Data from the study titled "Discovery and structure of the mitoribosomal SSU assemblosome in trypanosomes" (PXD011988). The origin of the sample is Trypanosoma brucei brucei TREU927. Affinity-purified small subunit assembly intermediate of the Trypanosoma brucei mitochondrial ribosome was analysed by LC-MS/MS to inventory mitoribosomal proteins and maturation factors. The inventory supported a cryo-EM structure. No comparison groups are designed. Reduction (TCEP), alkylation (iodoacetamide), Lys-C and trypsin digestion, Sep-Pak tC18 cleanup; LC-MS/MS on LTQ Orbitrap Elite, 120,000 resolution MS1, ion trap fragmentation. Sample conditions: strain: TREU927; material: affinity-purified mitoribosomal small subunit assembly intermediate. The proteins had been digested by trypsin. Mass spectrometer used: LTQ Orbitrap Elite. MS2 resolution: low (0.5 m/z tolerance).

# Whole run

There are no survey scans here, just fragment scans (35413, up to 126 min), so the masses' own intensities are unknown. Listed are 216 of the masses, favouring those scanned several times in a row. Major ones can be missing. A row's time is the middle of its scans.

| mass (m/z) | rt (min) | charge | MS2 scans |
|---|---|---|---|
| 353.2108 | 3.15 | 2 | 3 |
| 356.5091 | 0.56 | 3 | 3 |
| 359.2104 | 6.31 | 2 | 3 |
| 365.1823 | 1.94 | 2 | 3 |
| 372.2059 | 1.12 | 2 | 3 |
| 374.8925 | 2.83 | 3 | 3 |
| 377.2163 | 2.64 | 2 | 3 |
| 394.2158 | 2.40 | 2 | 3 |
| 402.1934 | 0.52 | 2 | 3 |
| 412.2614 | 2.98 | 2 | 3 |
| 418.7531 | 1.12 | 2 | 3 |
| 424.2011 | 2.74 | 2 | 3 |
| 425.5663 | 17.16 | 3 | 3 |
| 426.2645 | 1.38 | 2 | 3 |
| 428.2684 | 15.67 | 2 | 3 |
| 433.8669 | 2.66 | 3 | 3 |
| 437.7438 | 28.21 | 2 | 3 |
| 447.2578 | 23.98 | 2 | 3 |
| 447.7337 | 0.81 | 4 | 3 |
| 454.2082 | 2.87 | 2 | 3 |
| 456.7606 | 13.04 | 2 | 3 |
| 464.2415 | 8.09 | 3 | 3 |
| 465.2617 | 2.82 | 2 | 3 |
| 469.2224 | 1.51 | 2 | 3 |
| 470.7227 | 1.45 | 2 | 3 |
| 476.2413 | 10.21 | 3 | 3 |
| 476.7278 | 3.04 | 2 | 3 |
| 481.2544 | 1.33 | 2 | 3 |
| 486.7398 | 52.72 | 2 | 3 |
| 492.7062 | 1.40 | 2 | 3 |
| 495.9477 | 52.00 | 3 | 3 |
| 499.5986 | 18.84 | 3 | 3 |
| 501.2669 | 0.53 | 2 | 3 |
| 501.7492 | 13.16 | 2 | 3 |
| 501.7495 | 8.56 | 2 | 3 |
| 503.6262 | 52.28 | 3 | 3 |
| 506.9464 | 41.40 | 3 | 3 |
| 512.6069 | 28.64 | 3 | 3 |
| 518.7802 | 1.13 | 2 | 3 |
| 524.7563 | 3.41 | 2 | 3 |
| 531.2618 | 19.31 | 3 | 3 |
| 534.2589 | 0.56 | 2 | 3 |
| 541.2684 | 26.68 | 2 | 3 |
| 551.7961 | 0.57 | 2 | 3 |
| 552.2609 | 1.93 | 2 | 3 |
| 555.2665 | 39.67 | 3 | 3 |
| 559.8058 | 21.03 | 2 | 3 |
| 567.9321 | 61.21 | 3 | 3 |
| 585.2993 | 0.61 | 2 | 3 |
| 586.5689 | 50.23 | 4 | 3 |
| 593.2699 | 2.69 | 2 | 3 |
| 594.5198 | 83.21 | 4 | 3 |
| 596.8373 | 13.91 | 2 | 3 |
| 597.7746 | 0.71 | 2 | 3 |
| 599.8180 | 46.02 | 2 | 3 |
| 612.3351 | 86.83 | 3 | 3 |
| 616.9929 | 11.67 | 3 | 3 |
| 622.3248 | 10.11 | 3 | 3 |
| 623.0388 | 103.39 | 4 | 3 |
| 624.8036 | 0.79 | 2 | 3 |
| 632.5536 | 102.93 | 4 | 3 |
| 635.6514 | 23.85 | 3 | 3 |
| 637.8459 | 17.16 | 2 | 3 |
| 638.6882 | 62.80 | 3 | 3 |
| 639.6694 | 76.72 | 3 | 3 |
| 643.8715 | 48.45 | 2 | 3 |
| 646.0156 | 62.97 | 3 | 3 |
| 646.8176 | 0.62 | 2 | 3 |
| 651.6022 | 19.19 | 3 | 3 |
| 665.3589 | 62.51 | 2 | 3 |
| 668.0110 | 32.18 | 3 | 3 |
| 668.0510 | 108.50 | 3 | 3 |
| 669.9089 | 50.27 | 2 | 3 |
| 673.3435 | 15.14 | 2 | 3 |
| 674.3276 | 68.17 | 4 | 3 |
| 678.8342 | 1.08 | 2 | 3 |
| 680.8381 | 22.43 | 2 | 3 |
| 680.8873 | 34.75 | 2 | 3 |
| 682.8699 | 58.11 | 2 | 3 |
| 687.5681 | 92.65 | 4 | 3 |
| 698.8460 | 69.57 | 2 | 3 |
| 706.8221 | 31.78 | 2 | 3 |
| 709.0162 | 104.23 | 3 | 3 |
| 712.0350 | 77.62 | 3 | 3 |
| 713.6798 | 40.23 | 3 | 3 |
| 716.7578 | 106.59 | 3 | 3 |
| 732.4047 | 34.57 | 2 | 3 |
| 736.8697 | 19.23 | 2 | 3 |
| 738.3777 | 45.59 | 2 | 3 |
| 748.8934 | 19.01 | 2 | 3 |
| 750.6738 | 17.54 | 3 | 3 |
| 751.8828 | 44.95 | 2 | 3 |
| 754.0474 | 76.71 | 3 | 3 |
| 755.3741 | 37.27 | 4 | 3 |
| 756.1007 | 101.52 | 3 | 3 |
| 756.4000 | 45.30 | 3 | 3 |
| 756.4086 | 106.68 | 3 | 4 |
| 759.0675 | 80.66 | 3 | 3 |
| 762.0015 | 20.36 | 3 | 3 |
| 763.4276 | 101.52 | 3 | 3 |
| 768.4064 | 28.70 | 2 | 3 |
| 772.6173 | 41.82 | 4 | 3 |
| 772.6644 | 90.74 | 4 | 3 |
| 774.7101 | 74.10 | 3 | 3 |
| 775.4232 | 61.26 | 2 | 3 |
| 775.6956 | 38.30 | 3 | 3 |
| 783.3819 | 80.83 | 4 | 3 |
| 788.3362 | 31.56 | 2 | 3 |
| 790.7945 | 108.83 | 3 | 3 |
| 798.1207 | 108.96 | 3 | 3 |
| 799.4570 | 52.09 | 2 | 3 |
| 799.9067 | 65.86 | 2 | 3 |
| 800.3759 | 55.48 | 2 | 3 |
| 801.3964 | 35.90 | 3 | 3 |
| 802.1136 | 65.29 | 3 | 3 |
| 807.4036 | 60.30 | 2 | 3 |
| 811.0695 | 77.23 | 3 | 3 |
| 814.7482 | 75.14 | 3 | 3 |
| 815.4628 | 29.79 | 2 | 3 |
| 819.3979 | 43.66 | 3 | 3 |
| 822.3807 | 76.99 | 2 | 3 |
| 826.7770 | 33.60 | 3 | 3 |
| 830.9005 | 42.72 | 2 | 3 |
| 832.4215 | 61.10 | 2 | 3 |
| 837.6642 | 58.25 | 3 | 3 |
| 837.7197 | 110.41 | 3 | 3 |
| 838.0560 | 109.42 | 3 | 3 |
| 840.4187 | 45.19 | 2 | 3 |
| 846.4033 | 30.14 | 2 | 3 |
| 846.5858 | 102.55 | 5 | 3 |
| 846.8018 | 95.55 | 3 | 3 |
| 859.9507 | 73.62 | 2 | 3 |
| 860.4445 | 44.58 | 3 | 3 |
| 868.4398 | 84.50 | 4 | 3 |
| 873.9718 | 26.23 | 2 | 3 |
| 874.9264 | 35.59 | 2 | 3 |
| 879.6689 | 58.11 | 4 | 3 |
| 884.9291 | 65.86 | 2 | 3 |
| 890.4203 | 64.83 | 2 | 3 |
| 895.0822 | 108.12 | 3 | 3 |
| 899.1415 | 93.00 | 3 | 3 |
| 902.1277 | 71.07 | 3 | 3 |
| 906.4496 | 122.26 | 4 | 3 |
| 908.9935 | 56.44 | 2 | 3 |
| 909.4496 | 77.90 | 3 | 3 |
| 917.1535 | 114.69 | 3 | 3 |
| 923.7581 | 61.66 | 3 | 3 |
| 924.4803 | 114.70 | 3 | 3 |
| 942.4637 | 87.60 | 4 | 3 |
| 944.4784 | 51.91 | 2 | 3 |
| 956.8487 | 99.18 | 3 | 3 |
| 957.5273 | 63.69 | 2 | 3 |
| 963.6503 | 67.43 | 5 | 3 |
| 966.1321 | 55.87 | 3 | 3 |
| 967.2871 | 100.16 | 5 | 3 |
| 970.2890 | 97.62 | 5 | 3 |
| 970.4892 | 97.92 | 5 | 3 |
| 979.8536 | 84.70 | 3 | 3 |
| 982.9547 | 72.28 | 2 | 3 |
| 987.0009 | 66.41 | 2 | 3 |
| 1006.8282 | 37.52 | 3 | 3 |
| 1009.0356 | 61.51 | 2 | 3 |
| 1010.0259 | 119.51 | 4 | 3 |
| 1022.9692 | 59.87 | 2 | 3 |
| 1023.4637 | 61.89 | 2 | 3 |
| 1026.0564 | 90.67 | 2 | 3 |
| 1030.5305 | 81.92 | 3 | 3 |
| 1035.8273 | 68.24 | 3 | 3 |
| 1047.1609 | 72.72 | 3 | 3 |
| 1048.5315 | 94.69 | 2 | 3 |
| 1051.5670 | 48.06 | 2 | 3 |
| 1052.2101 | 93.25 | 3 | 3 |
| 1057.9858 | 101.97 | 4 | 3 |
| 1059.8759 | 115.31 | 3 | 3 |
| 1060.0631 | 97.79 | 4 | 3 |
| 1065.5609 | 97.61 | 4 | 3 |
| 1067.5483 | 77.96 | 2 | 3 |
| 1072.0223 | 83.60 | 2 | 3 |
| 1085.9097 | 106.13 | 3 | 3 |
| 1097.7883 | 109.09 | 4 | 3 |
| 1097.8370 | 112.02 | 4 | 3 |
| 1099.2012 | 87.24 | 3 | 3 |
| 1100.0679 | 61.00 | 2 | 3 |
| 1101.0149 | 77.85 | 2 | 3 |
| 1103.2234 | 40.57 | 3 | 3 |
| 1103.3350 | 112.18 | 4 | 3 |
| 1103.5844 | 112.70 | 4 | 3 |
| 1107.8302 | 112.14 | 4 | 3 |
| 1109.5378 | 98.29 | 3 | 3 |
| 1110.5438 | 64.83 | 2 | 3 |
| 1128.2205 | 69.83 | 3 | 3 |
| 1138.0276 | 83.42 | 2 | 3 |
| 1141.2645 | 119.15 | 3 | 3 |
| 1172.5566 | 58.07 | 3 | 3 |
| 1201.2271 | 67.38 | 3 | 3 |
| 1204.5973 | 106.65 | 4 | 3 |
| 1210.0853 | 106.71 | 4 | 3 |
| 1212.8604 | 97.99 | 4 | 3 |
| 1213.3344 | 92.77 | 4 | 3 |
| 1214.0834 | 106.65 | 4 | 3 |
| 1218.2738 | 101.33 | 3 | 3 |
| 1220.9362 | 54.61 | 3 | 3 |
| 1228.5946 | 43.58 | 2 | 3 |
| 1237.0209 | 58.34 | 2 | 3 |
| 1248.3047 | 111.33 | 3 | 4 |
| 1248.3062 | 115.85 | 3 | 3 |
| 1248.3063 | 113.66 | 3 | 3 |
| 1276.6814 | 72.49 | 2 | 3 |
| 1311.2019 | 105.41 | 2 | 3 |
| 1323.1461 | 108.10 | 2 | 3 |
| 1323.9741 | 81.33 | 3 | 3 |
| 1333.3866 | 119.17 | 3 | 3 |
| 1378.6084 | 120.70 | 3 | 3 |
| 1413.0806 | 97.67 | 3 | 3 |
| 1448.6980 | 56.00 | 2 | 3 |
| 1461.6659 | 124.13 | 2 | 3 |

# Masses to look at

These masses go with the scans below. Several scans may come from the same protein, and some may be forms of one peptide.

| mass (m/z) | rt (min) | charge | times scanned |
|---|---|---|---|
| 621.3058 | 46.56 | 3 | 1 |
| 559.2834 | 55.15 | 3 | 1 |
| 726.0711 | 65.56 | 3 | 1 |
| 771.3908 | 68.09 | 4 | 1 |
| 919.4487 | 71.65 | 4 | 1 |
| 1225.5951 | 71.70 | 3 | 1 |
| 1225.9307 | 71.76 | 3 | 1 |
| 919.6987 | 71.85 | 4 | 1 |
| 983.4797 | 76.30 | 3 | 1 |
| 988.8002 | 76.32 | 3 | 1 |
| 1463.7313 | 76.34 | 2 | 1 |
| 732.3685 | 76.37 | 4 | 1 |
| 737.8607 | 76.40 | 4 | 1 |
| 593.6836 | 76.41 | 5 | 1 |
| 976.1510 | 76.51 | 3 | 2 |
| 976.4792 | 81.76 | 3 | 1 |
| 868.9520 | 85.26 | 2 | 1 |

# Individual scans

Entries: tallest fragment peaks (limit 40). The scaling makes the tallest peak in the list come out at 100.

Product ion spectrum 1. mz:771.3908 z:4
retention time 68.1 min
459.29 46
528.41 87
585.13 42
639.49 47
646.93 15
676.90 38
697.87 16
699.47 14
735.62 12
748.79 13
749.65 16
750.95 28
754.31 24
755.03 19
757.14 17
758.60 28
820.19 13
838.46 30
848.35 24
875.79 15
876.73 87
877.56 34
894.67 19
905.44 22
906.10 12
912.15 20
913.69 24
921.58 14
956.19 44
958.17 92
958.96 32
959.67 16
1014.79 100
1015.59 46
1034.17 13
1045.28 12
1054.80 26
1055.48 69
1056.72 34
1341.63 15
Likeliest peptide: RTGIQELGHNWC(+57.02)WLYLPGAEELGINR
Confidence: 90%
Source protein: Uncharacterized protein (Tb06.4F7.230, Q586A6)
Fragment assignments:
459.29 46 [y4]
528.41 87 [y10²⁺ or a5]
585.13 42 [none]
639.49 47 [none]
646.93 15 [b11²⁺]
676.90 38 [b16³⁺]
697.87 16 [none]
699.47 14 [none]
735.62 12 [none]
748.79 13 [none]
749.65 16 [none]
750.95 28 [none]
754.31 24 [none]
755.03 19 [none]
757.14 17 [none]
758.60 28 [none]
820.19 13 [b13²⁺]
838.46 30 [b8-NH3]
848.35 24 [none]
875.79 15 [none]
876.73 87 [b14²⁺]
877.56 34 [none]
894.67 19 [b23³⁺]
905.44 22 [none]
906.10 12 [none]
912.15 20 [none]
913.69 24 [none]
921.58 14 [none]
956.19 44 [none]
958.17 92 [b15²⁺]
958.96 32 [none]
959.67 16 [none]
1014.79 100 [b16²⁺]
1015.59 46 [none]
1034.17 13 [none]
1045.28 12 [none]
1054.80 26 [none]
1055.48 69 [y10]
1056.72 34 [none]
1341.63 15 [b23²⁺]

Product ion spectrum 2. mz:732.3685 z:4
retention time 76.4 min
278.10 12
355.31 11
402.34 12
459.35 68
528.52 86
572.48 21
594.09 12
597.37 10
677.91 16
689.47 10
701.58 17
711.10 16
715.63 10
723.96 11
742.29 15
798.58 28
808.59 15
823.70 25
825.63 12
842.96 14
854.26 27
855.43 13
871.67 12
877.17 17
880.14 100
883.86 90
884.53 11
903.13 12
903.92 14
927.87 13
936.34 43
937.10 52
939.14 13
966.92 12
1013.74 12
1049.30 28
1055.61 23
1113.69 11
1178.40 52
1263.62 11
Relative to scan 1, this peptide measures about 156.09 Da lighter. The peaks in common include scan 1's y4 and y10. Shifted by that mass, divided by the ion's charge: scan 1's b13²⁺ to 742.29 (b12²⁺ here), b14²⁺ to 798.58 (b13²⁺ here), b15²⁺ to 880.14 (b14²⁺ here), b16²⁺ to 936.34 (b15²⁺ here).
Likeliest peptide: TGIQELGHNWC(+57.02)WLYLPGAEELGINR
Confidence: 90%
Source protein: Uncharacterized protein (Tb06.4F7.230, Q586A6)
Fragment assignments:
278.10 12 [none]
355.31 11 [none]
402.34 12 [y3]
459.35 68 [y4]
528.52 86 [y10²⁺]
572.48 21 [y5]
594.09 12 [none]
597.37 10 [none]
677.91 16 [none]
689.47 10 [none]
701.58 17 [y6]
711.10 16 [none]
715.63 10 [none]
723.96 11 [none]
742.29 15 [b12²⁺]
798.58 28 [b13²⁺]
808.59 15 [a8]
823.70 25 [none]
825.63 12 [none]
842.96 14 [none]
854.26 27 [none]
855.43 13 [none]
871.67 12 [none]
877.17 17 [none]
880.14 100 [b14²⁺]
883.86 90 [none]
884.53 11 [y8-NH3]
903.13 12 [none]
903.92 14 [none]
927.87 13 [none]
936.34 43 [b15²⁺]
937.10 52 [none]
939.14 13 [none]
966.92 12 [none]
1013.74 12 [b17²⁺]
1049.30 28 [b18²⁺]
1055.61 23 [y10]
1113.69 11 [b19²⁺]
1178.40 52 [b20²⁺]
1263.62 11 [none]

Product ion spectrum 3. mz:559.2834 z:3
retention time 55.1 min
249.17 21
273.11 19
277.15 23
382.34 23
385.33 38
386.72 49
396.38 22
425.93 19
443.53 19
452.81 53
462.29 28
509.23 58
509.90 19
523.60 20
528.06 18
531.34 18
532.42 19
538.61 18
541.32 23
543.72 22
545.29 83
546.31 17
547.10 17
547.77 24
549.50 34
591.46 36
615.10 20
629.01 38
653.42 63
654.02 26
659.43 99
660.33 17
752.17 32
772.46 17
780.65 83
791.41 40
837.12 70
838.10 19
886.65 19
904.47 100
Likeliest peptide: QSWGQGFLINC(+57.02)PLR
Confidence: 90%
Source protein: Uncharacterized protein (Tb06.4F7.230, Q586A6)
Fragment assignments:
249.17 21 [none]
273.11 19 [none]
277.15 23 [none]
382.34 23 [none]
385.33 38 [y3]
386.72 49 [y6²⁺]
396.38 22 [b7²⁺]
425.93 19 [none]
443.53 19 [y7²⁺]
452.81 53 [b8²⁺]
462.29 28 [none]
509.23 58 [b9²⁺]
509.90 19 [none]
523.60 20 [none]
528.06 18 [none]
531.34 18 [none]
532.42 19 [none]
538.61 18 [none]
541.32 23 [none]
543.72 22 [none]
545.29 83 [y4]
546.31 17 [y4 iso1]
547.10 17 [none]
547.77 24 [none]
549.50 34 [none]
591.46 36 [none]
615.10 20 [none]
629.01 38 [none]
653.42 63 [none]
654.02 26 [none]
659.43 99 [y5]
660.33 17 [y5 iso1]
752.17 32 [none]
772.46 17 [y6]
780.65 83 [none]
791.41 40 [b7]
837.12 70 [none]
838.10 19 [none]
886.65 19 [none]
904.47 100 [b8]

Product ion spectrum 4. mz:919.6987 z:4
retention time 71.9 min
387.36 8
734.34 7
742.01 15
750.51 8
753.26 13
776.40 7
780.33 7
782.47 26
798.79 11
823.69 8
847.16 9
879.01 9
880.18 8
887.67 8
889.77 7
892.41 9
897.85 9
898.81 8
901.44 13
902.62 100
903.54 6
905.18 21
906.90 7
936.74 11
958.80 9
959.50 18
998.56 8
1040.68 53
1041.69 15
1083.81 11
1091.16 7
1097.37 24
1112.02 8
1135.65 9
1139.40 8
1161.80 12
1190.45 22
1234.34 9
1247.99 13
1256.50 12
Likeliest peptide: TGIQELGHNWC(+57.02)WLYLPGAEELGINREVYDNK isolated at M+1
Confidence: 65%
Runners-up: TGIQELGHNWC(+57.02)WLYLPGAEELGINREVYDN(+0.98)K - 5%; TGIQELGHNWC(+57.02)WLYLPGAEELGIN(+0.98)REVYDNK - 5%
Source protein: Uncharacterized protein (Tb06.4F7.230, Q586A6), if the peptide is right
Fragment assignments, assuming the first:
387.36 8 [none]
734.34 7 [none]
742.01 15 [b12²⁺]
750.51 8 [none]
753.26 13 [none]
776.40 7 [none]
780.33 7 [none]
782.47 26 [none]
798.79 11 [b13²⁺]
823.69 8 [none]
847.16 9 [y21³⁺]
879.01 9 [none]
880.18 8 [none]
887.67 8 [none]
889.77 7 [none]
892.41 9 [none]
897.85 9 [none]
898.81 8 [none]
901.44 13 [none]
902.62 100 [y16²⁺]
903.54 6 [none]
905.18 21 [none]
906.90 7 [none]
936.74 11 [b15²⁺]
958.80 9 [y17²⁺]
959.50 18 [none]
998.56 8 [none]
1040.68 53 [y18²⁺]
1041.69 15 [none]
1083.81 11 [none]
1091.16 7 [none]
1097.37 24 [y19²⁺]
1112.02 8 [none]
1135.65 9 [none]
1139.40 8 [none]
1161.80 12 [none]
1190.45 22 [y20²⁺ or y10-NH3]
1234.34 9 [none]
1247.99 13 [none]
1256.50 12 [none]

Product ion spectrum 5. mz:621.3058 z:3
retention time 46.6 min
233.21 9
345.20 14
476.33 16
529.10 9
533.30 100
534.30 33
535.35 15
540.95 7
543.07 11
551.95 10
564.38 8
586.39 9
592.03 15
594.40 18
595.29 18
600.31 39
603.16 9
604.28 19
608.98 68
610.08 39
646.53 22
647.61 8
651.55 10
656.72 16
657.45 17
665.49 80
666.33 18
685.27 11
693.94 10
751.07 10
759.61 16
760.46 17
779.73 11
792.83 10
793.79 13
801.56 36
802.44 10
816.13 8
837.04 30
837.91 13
Likeliest peptide: FLNEHAQDFNLGMIGR
Confidence: 90%
Source protein: Electron transfer protein, putative (Tb10.389.1140, Q388Y9)
Fragment assignments:
233.21 9 [a2]
345.20 14 [y3]
476.33 16 [y4]
529.10 9 [none]
533.30 100 [y5]
534.30 33 [y5 iso1]
535.35 15 [none]
540.95 7 [none]
543.07 11 [none]
551.95 10 [b9²⁺]
564.38 8 [none]
586.39 9 [none]
592.03 15 [none]
594.40 18 [none]
595.29 18 [none]
600.31 39 [none]
603.16 9 [none]
604.28 19 [none]
608.98 68 [b10²⁺]
610.08 39 [none]
646.53 22 [y6]
647.61 8 [y6 iso1]
651.55 10 [none]
656.72 16 [none]
657.45 17 [none]
665.49 80 [b11²⁺]
666.33 18 [none]
685.27 11 [none]
693.94 10 [b12²⁺]
751.07 10 [none]
759.61 16 [b13²⁺]
760.46 17 [y7]
779.73 11 [none]
792.83 10 [none]
793.79 13 [none]
801.56 36 [y14²⁺]
802.44 10 [none]
816.13 8 [b14²⁺]
837.04 30 [none]
837.91 13 [none]

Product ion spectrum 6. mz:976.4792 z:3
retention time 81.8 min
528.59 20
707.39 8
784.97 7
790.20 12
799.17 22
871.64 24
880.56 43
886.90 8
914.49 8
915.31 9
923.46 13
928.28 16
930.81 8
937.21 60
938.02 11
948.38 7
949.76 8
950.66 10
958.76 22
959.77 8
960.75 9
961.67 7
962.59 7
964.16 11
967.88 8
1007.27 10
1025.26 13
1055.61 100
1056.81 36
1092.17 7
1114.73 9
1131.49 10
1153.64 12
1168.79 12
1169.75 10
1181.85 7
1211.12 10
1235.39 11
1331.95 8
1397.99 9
Against scan 2, this peptide measures about 0.97 Da heavier. The peaks in common include that scan's b14²⁺, y10 and y10²⁺.
Likeliest peptide: TGIQELGHN(+0.98)WC(+57.02)WLYLPGAEELGINR
Confidence: 50%
Runners-up: TGIQ(+0.98)ELGHNWC(+57.02)WLYLPGAEELGINR - 20%
Source protein: Uncharacterized protein (Tb06.4F7.230, Q586A6), if the peptide is right
Fragment assignments, assuming the first:
528.59 20 [y10²⁺]
707.39 8 [none]
784.97 7 [none]
790.20 12 [b13-H2O²⁺]
799.17 22 [b13²⁺]
871.64 24 [b14-H2O²⁺]
880.56 43 [b14²⁺]
886.90 8 [none]
914.49 8 [none]
915.31 9 [none]
923.46 13 [none]
928.28 16 [b15-H2O²⁺]
930.81 8 [none]
937.21 60 [b15²⁺]
938.02 11 [none]
948.38 7 [none]
949.76 8 [none]
950.66 10 [none]
958.76 22 [y9]
959.77 8 [y9 iso1]
960.75 9 [none]
961.67 7 [none]
962.59 7 [none]
964.16 11 [none]
967.88 8 [none]
1007.27 10 [none]
1025.26 13 [none]
1055.61 100 [y10]
1056.81 36 [none]
1092.17 7 [none]
1114.73 9 [none]
1131.49 10 [none]
1153.64 12 [none]
1168.79 12 [y11]
1169.75 10 [y11 iso1]
1181.85 7 [none]
1211.12 10 [none]
1235.39 11 [b21²⁺]
1331.95 8 [y12]
1397.99 9 [none]

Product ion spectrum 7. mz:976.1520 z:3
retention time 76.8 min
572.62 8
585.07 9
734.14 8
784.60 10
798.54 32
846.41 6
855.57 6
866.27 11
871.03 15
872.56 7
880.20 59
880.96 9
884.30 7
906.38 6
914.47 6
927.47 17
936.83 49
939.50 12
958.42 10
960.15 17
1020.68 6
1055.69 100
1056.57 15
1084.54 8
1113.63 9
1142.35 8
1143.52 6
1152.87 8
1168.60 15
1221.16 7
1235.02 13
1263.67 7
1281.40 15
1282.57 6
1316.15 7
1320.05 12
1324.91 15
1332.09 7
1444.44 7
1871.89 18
The same neutral mass as scan 2, in a different charge state and at about the same time. Shared peaks include that scan's b13²⁺, b14²⁺, b15²⁺, b19²⁺ and y10.
Likeliest peptide: TGIQELGHNWC(+57.02)WLYLPGAEELGINR
Confidence: 90%
Source protein: Uncharacterized protein (Tb06.4F7.230, Q586A6)
Fragment assignments:
572.62 8 [none]
585.07 9 [y11²⁺]
734.14 8 [none]
784.60 10 [none]
798.54 32 [b13²⁺]
846.41 6 [none]
855.57 6 [none]
866.27 11 [none]
871.03 15 [b14-H2O²⁺]
872.56 7 [none]
880.20 59 [b14²⁺]
880.96 9 [none]
884.30 7 [y8-NH3]
906.38 6 [none]
914.47 6 [none]
927.47 17 [b15-H2O²⁺]
936.83 49 [b15²⁺]
939.50 12 [none]
958.42 10 [y9]
960.15 17 [none]
1020.68 6 [none]
1055.69 100 [y10]
1056.57 15 [y10 iso1]
1084.54 8 [none]
1113.63 9 [b19²⁺]
1142.35 8 [none]
1143.52 6 [none]
1152.87 8 [none]
1168.60 15 [y11]
1221.16 7 [none]
1235.02 13 [b21²⁺]
1263.67 7 [none]
1281.40 15 [none]
1282.57 6 [none]
1316.15 7 [none]
1320.05 12 [b23²⁺]
1324.91 15 [none]
1332.09 7 [none]
1444.44 7 [none]
1871.89 18 [b15]

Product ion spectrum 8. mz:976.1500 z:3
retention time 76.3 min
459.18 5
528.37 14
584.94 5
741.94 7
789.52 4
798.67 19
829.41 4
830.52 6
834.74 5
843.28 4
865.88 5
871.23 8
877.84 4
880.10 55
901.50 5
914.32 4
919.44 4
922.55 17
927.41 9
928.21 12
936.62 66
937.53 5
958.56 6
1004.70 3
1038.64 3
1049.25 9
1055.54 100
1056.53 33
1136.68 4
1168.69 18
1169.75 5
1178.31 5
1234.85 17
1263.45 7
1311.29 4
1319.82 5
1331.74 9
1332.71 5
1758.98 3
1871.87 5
Same precursor as scan 7. Recurring here: that scan's b14²⁺, b15, b15²⁺, b21²⁺, y9, y10, y11 and y11²⁺.
Likeliest peptide: TGIQELGHNWC(+57.02)WLYLPGAEELGINR
Confidence: 99%
Source protein: Uncharacterized protein (Tb06.4F7.230, Q586A6)
Fragment assignments:
459.18 5 [y4]
528.37 14 [y10²⁺]
584.94 5 [y11²⁺]
741.94 7 [b12²⁺]
789.52 4 [b13-H2O²⁺]
798.67 19 [b13²⁺]
829.41 4 [none]
830.52 6 [y7]
834.74 5 [none]
843.28 4 [y21³⁺]
865.88 5 [none]
871.23 8 [b14-H2O²⁺]
877.84 4 [none]
880.10 55 [b14²⁺]
901.50 5 [y8]
914.32 4 [none]
919.44 4 [none]
922.55 17 [a9]
927.41 9 [b15-H2O²⁺]
928.21 12 [b15-NH3²⁺]
936.62 66 [b15²⁺]
937.53 5 [none]
958.56 6 [y9]
1004.70 3 [b17-H2O²⁺]
1038.64 3 [y10-NH3]
1049.25 9 [b18²⁺]
1055.54 100 [y10]
1056.53 33 [y10 iso1]
1136.68 4 [b10]
1168.69 18 [y11]
1169.75 5 [y11 iso1]
1178.31 5 [b20²⁺]
1234.85 17 [b21²⁺]
1263.45 7 [none]
1311.29 4 [none]
1319.82 5 [none]
1331.74 9 [y12]
1332.71 5 [y12 iso1]
1758.98 3 [b14]
1871.87 5 [b15]

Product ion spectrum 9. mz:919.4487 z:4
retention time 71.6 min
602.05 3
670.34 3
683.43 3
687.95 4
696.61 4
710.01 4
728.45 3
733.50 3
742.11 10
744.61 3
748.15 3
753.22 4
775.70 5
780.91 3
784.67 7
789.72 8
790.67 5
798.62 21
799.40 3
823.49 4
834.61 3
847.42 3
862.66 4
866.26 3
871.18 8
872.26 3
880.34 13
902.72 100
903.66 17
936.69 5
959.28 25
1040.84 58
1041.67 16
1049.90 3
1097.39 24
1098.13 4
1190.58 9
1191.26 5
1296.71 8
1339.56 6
Compared with scan 2, the neutral mass is about 748.32 Da heavier. Shared peaks include scan 2's b12²⁺, b13²⁺, b14²⁺ and b15²⁺. Moved by the same mass, divided by the ion's charge: scan 2's y10²⁺ to 902.72 (y16²⁺ here).
Likeliest peptide: TGIQELGHNWC(+57.02)WLYLPGAEELGINREVYDNK
Confidence: 90%
Source protein: Uncharacterized protein (Tb06.4F7.230, Q586A6)
Fragment assignments:
602.05 3 [none]
670.34 3 [none]
683.43 3 [none]
687.95 4 [none]
696.61 4 [none]
710.01 4 [none]
728.45 3 [none]
733.50 3 [none]
742.11 10 [b12²⁺]
744.61 3 [none]
748.15 3 [none]
753.22 4 [none]
775.70 5 [none]
780.91 3 [none]
784.67 7 [none]
789.72 8 [none]
790.67 5 [none]
798.62 21 [b13²⁺]
799.40 3 [none]
823.49 4 [none]
834.61 3 [none]
847.42 3 [none]
862.66 4 [none]
866.26 3 [none]
871.18 8 [none]
872.26 3 [none]
880.34 13 [b14²⁺]
902.72 100 [y16²⁺]
903.66 17 [none]
936.69 5 [b15²⁺]
959.28 25 [y17²⁺]
1040.84 58 [y18²⁺]
1041.67 16 [none]
1049.90 3 [none]
1097.39 24 [y19²⁺]
1098.13 4 [none]
1190.58 9 [y10-NH3 or y20²⁺]
1191.26 5 [none]
1296.71 8 [b11]
1339.56 6 [none]

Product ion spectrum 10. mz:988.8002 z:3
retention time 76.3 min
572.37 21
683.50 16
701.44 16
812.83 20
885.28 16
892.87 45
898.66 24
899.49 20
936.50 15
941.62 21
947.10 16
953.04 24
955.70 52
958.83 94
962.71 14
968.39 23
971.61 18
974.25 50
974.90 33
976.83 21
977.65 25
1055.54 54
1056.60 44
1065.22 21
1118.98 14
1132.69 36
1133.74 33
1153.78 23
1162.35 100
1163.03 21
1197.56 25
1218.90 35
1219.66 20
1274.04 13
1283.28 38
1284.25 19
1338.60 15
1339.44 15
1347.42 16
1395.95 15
Likeliest peptide: unidentified

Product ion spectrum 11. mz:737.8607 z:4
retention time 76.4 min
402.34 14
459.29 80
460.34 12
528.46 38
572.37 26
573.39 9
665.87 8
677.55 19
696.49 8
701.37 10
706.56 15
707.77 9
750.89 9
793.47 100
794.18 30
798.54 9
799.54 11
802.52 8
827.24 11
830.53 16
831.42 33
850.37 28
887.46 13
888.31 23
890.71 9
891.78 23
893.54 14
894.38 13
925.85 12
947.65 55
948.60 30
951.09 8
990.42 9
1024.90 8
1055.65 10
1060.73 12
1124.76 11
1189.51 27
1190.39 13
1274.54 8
Likeliest peptide: no reliable match

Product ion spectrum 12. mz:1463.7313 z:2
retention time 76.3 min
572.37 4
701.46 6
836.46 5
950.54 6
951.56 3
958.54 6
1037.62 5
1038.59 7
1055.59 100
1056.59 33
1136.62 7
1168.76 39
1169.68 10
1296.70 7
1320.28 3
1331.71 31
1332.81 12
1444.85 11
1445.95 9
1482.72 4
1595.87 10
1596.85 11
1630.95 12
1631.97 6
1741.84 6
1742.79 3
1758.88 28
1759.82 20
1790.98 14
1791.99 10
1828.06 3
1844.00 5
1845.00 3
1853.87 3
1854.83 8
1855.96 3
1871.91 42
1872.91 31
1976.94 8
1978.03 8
The same neutral mass as scan 2, at another charge and at about the same time. Shared peaks include scan 2's y5, y6 and y10.
Likeliest peptide: TGIQELGHNWC(+57.02)WLYLPGAEELGINR
Confidence: 90%
Source protein: Uncharacterized protein (Tb06.4F7.230, Q586A6)
Fragment assignments:
572.37 4 [y5]
701.46 6 [y6]
836.46 5 [b8]
950.54 6 [b9]
951.56 3 [b9 iso1]
958.54 6 [y9]
1037.62 5 [y10-H2O]
1038.59 7 [y10-NH3]
1055.59 100 [y10]
1056.59 33 [y10 iso1]
1136.62 7 [b10]
1168.76 39 [y11]
1169.68 10 [y11 iso1]
1296.70 7 [b11]
1320.28 3 [none]
1331.71 31 [y12]
1332.81 12 [y12 iso1]
1444.85 11 [y13]
1445.95 9 [y13 iso1]
1482.72 4 [b12]
1595.87 10 [b13]
1596.85 11 [b13 iso1]
1630.95 12 [y14]
1631.97 6 [y14 iso1]
1741.84 6 [b14-NH3]
1742.79 3 [b14-NH3 iso1]
1758.88 28 [b14]
1759.82 20 [b14 iso1]
1790.98 14 [y15]
1791.99 10 [y15 iso1]
1828.06 3 [none]
1844.00 5 [a15]
1845.00 3 [none]
1853.87 3 [b15-H2O]
1854.83 8 [b15-NH3]
1855.96 3 [b15-NH3 iso1]
1871.91 42 [b15]
1872.91 31 [b15 iso1]
1976.94 8 [y16]
1978.03 8 [y16 iso1]

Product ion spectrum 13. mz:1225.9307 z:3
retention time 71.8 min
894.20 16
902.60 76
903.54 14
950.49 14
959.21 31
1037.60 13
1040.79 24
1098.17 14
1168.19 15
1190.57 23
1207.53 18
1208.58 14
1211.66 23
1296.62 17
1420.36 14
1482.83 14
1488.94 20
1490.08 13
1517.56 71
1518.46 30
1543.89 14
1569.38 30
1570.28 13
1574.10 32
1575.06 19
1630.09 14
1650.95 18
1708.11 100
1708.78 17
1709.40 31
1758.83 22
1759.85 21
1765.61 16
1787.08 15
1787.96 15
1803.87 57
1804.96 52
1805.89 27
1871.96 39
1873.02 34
Likeliest peptide: TGIQELGHNWC(+57.02)WLYLPGAEELGINREVYDNK isolated at M+1
Confidence: 80%
Source protein: Uncharacterized protein (Tb06.4F7.230, Q586A6), if the peptide is right
Fragment assignments:
894.20 16 [none]
902.60 76 [y16²⁺]
903.54 14 [none]
950.49 14 [b9]
959.21 31 [y17²⁺]
1037.60 13 [y8]
1040.79 24 [y18²⁺]
1098.17 14 [none]
1168.19 15 [none]
1190.57 23 [y10-NH3 or y20²⁺]
1207.53 18 [y10]
1208.58 14 [y10 iso1]
1211.66 23 [none]
1296.62 17 [b11]
1420.36 14 [y23²⁺]
1482.83 14 [none]
1488.94 20 [y24²⁺]
1490.08 13 [none]
1517.56 71 [y25²⁺]
1518.46 30 [none]
1543.89 14 [none]
1569.38 30 [none]
1570.28 13 [none]
1574.10 32 [y26²⁺]
1575.06 19 [none]
1630.09 14 [none]
1650.95 18 [none]
1708.11 100 [b29²⁺]
1708.78 17 [none]
1709.40 31 [none]
1758.83 22 [b14 or y29²⁺]
1759.85 21 [none]
1765.61 16 [none]
1787.08 15 [none]
1787.96 15 [none]
1803.87 57 [y16]
1804.96 52 [y16 iso1]
1805.89 27 [none]
1871.96 39 [b15]
1873.02 34 [b15 iso1]

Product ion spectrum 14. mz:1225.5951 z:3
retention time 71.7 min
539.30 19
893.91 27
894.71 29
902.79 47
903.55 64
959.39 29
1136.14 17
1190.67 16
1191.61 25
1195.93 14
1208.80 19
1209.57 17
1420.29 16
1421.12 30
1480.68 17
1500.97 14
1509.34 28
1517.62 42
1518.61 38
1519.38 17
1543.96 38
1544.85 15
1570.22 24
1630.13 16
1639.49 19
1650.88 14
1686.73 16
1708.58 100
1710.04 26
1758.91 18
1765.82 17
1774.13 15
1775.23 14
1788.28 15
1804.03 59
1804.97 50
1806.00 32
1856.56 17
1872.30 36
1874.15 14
Relative to scan 8, the neutral mass is about 748.34 Da heavier. Moved by the same mass, divided by the ion's charge: that scan's y10 to 1804.03 (y16 here), y10²⁺ to 902.79 (y16²⁺ here), y11²⁺ to 959.39 (y17²⁺ here).
Likeliest peptide: TGIQELGHNWC(+57.02)WLYLPGAEELGINREVYDNK
Confidence: 60%
Source protein: Uncharacterized protein (Tb06.4F7.230, Q586A6), if the peptide is right
Fragment assignments:
539.30 19 [y4]
893.91 27 [none]
894.71 29 [none]
902.79 47 [y16²⁺]
903.55 64 [none]
959.39 29 [y17²⁺]
1136.14 17 [none]
1190.67 16 [none]
1191.61 25 [none]
1195.93 14 [none]
1208.80 19 [none]
1209.57 17 [none]
1420.29 16 [y23²⁺]
1421.12 30 [none]
1480.68 17 [none]
1500.97 14 [none]
1509.34 28 [none]
1517.62 42 [y25²⁺]
1518.61 38 [none]
1519.38 17 [none]
1543.96 38 [none]
1544.85 15 [none]
1570.22 24 [none]
1630.13 16 [none]
1639.49 19 [none]
1650.88 14 [none]
1686.73 16 [none]
1708.58 100 [none]
1710.04 26 [none]
1758.91 18 [b14 or y29²⁺]
1765.82 17 [none]
1774.13 15 [none]
1775.23 14 [none]
1788.28 15 [none]
1804.03 59 [y16]
1804.97 50 [y16 iso1]
1806.00 32 [none]
1856.56 17 [none]
1872.30 36 [none]
1874.15 14 [none]

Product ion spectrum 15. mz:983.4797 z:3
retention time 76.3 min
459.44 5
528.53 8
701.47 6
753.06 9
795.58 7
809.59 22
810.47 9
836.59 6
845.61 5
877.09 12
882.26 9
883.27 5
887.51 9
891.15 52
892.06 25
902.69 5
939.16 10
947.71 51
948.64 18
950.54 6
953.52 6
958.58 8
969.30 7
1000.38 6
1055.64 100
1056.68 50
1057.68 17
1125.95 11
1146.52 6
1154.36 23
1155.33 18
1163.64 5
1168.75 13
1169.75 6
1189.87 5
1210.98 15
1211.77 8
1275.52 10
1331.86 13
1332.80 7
Likeliest peptide: no peptide assigned

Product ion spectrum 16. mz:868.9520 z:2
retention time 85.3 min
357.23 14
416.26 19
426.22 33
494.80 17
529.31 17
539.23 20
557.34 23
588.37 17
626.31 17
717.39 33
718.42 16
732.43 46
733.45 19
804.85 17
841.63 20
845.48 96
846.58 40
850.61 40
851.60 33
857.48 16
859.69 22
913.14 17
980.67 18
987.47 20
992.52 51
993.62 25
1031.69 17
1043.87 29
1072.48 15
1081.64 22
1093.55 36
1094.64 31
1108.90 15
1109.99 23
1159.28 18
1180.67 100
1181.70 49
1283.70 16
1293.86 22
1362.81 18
Likeliest peptide: GGLSEISTFLDELEVK
Confidence: 90%
Source protein: Electron transfer protein, putative (Tb10.389.1140, Q388Y9)
Fragment assignments:
357.23 14 [y3-H2O]
416.26 19 [a5]
426.22 33 [b5-H2O]
494.80 17 [none]
529.31 17 [a6]
539.23 20 [b6-H2O]
557.34 23 [b6]
588.37 17 [none]
626.31 17 [b7-H2O]
717.39 33 [none]
718.42 16 [none]
732.43 46 [y6]
733.45 19 [y6 iso1]
804.85 17 [none]
841.63 20 [none]
845.48 96 [y7]
846.58 40 [y7 iso1]
850.61 40 [none]
851.60 33 [none]
857.48 16 [none]
859.69 22 [none]
913.14 17 [none]
980.67 18 [none]
987.47 20 [b10-H2O]
992.52 51 [y8]
993.62 25 [y8 iso1]
1031.69 17 [none]
1043.87 29 [none]
1072.48 15 [none]
1081.64 22 [none]
1093.55 36 [y9]
1094.64 31 [y9 iso1]
1108.90 15 [none]
1109.99 23 [none]
1159.28 18 [none]
1180.67 100 [y10]
1181.70 49 [y10 iso1]
1283.70 16 [none]
1293.86 22 [y11]
1362.81 18 [b13]

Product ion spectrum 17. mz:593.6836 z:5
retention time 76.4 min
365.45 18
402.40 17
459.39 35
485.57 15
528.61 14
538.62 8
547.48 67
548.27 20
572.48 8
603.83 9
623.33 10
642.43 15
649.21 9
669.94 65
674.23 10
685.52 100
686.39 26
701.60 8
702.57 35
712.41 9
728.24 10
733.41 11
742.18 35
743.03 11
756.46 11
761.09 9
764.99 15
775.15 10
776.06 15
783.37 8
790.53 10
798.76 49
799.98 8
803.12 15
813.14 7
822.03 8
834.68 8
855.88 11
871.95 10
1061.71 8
Compared with scan 2, this peptide measures about 37.94 Da heavier. Recurring here: scan 2's b13²⁺, y3, y4, y5 and y6. Moved by the same mass, divided by the ion's charge: scan 2's y10²⁺ to 547.48.
Likeliest peptide: TGIQELGHNWC(+57.02)WLYLPGAEELGINR with a potassium ion in place of a proton (+37.956 Da) (unlocalised)
Confidence: 90%
Source protein: Uncharacterized protein (Tb06.4F7.230, Q586A6)
Fragment assignments:
365.45 18 [none]
402.40 17 [y3]
459.39 35 [y4]
485.57 15 [none]
528.61 14 [none]
538.62 8 [none]
547.48 67 [y10²⁺]
548.27 20 [none]
572.48 8 [y5]
603.83 9 [y11²⁺]
623.33 10 [none]
642.43 15 [b6]
649.21 9 [b11²⁺]
669.94 65 [none]
674.23 10 [none]
685.52 100 [y12²⁺]
686.39 26 [none]
701.60 8 [y6]
702.57 35 [none]
712.41 9 [none]
728.24 10 [none]
733.41 11 [none]
742.18 35 [y13²⁺ or b12²⁺]
743.03 11 [none]
756.46 11 [y18³⁺]
761.09 9 [none]
764.99 15 [none]
775.15 10 [none]
776.06 15 [none]
783.37 8 [none]
790.53 10 [none]
798.76 49 [b13²⁺]
799.98 8 [none]
803.12 15 [none]
813.14 7 [y20³⁺]
822.03 8 [none]
834.68 8 [none]
855.88 11 [y21³⁺]
871.95 10 [none]
1061.71 8 [none]

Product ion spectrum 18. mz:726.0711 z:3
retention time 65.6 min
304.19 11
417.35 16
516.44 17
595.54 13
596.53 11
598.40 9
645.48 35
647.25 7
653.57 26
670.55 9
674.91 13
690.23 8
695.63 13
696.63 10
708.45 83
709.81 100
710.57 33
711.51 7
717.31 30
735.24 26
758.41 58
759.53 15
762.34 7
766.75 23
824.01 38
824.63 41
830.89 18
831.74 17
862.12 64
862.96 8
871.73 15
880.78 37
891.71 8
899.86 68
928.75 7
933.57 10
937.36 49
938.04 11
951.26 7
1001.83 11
Likeliest peptide: RPVEIIPQEENLLEVLER
Confidence: 99%
Source protein: Electron transfer protein, putative (Tb10.389.1140, Q388Y9)
Fragment assignments:
304.19 11 [y2]
417.35 16 [y3]
516.44 17 [y4]
595.54 13 [b5]
596.53 11 [none]
598.40 9 [none]
645.48 35 [y5]
647.25 7 [none]
653.57 26 [b11²⁺]
670.55 9 [none]
674.91 13 [none]
690.23 8 [none]
695.63 13 [none]
696.63 10 [none]
708.45 83 [b6]
709.81 100 [b12²⁺]
710.57 33 [none]
711.51 7 [none]
717.31 30 [none]
735.24 26 [y12²⁺]
758.41 58 [y6]
759.53 15 [y6 iso1]
762.34 7 [none]
766.75 23 [b13²⁺]
824.01 38 [none]
824.63 41 [none]
830.89 18 [b14²⁺]
831.74 17 [none]
862.12 64 [none]
862.96 8 [none]
871.73 15 [y7 or b15-H2O²⁺]
880.78 37 [b15²⁺]
891.71 8 [none]
899.86 68 [none]
928.75 7 [none]
933.57 10 [b8]
937.36 49 [b16²⁺]
938.04 11 [none]
951.26 7 [none]
1001.83 11 [b17²⁺ or y17-H2O²⁺]

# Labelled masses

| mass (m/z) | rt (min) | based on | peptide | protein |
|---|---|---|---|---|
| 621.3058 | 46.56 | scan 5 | FLNEHAQDFNLGMIGR | Electron transfer protein, putative (Q388Y9) |
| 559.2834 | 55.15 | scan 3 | QSWGQGFLINC(+57.02)PLR | Tb06.4F7.230 |
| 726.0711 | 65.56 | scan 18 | RPVEIIPQEENLLEVLER | Electron transfer protein, putative (Q388Y9) |
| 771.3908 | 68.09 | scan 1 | RTGIQELGHNWC(+57.02)WLYLPGAEELGINR | Tb06.4F7.230 |
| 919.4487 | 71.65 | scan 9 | TGIQELGHNWC(+57.02)WLYLPGAEELGINREVYDNK | Tb06.4F7.230 |
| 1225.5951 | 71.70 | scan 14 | TGIQELGHNWC(+57.02)WLYLPGAEELGINREVYDNK (uncertain) | Tb06.4F7.230, if the peptide is right |
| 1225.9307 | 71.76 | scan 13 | TGIQELGHNWC(+57.02)WLYLPGAEELGINREVYDNK isolated at M+1 (uncertain) | Tb06.4F7.230, if the peptide is right |
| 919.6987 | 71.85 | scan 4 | TGIQELGHNWC(+57.02)WLYLPGAEELGINREVYDNK isolated at M+1 (uncertain) | Tb06.4F7.230, if the peptide is right |
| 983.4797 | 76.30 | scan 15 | unassigned | - |
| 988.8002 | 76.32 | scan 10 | unassigned | - |
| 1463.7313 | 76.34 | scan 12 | TGIQELGHNWC(+57.02)WLYLPGAEELGINR | Tb06.4F7.230 |
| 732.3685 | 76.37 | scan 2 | TGIQELGHNWC(+57.02)WLYLPGAEELGINR | Tb06.4F7.230 |
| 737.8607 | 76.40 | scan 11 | unassigned | - |
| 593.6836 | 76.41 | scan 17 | TGIQELGHNWC(+57.02)WLYLPGAEELGINR with a potassium ion in place of a proton (+37.956 Da); the site is not settled | Tb06.4F7.230 |
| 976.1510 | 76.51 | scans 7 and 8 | TGIQELGHNWC(+57.02)WLYLPGAEELGINR | Tb06.4F7.230 |
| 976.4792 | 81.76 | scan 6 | TGIQELGHN(+0.98)WC(+57.02)WLYLPGAEELGINR (uncertain) | Tb06.4F7.230, if the peptide is right |
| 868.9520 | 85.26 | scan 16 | GGLSEISTFLDELEVK | Electron transfer protein, putative (Q388Y9) |

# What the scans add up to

- Scans 1, 2, 3, 7, 8, 9, 12 and 17: 4 peptides of Uncharacterized protein (Tb06.4F7.230, Q586A6). These scans cover residues 114-127 and 156-187 of its 205 residues. Scans 4, 6, 13 and 14 may belong here too.
- Scans 5, 16 and 18: 3 peptides of Electron transfer protein, putative (Tb10.389.1140, Q388Y9). These scans cover residues 76-93 and 223-254 of its 303 residues.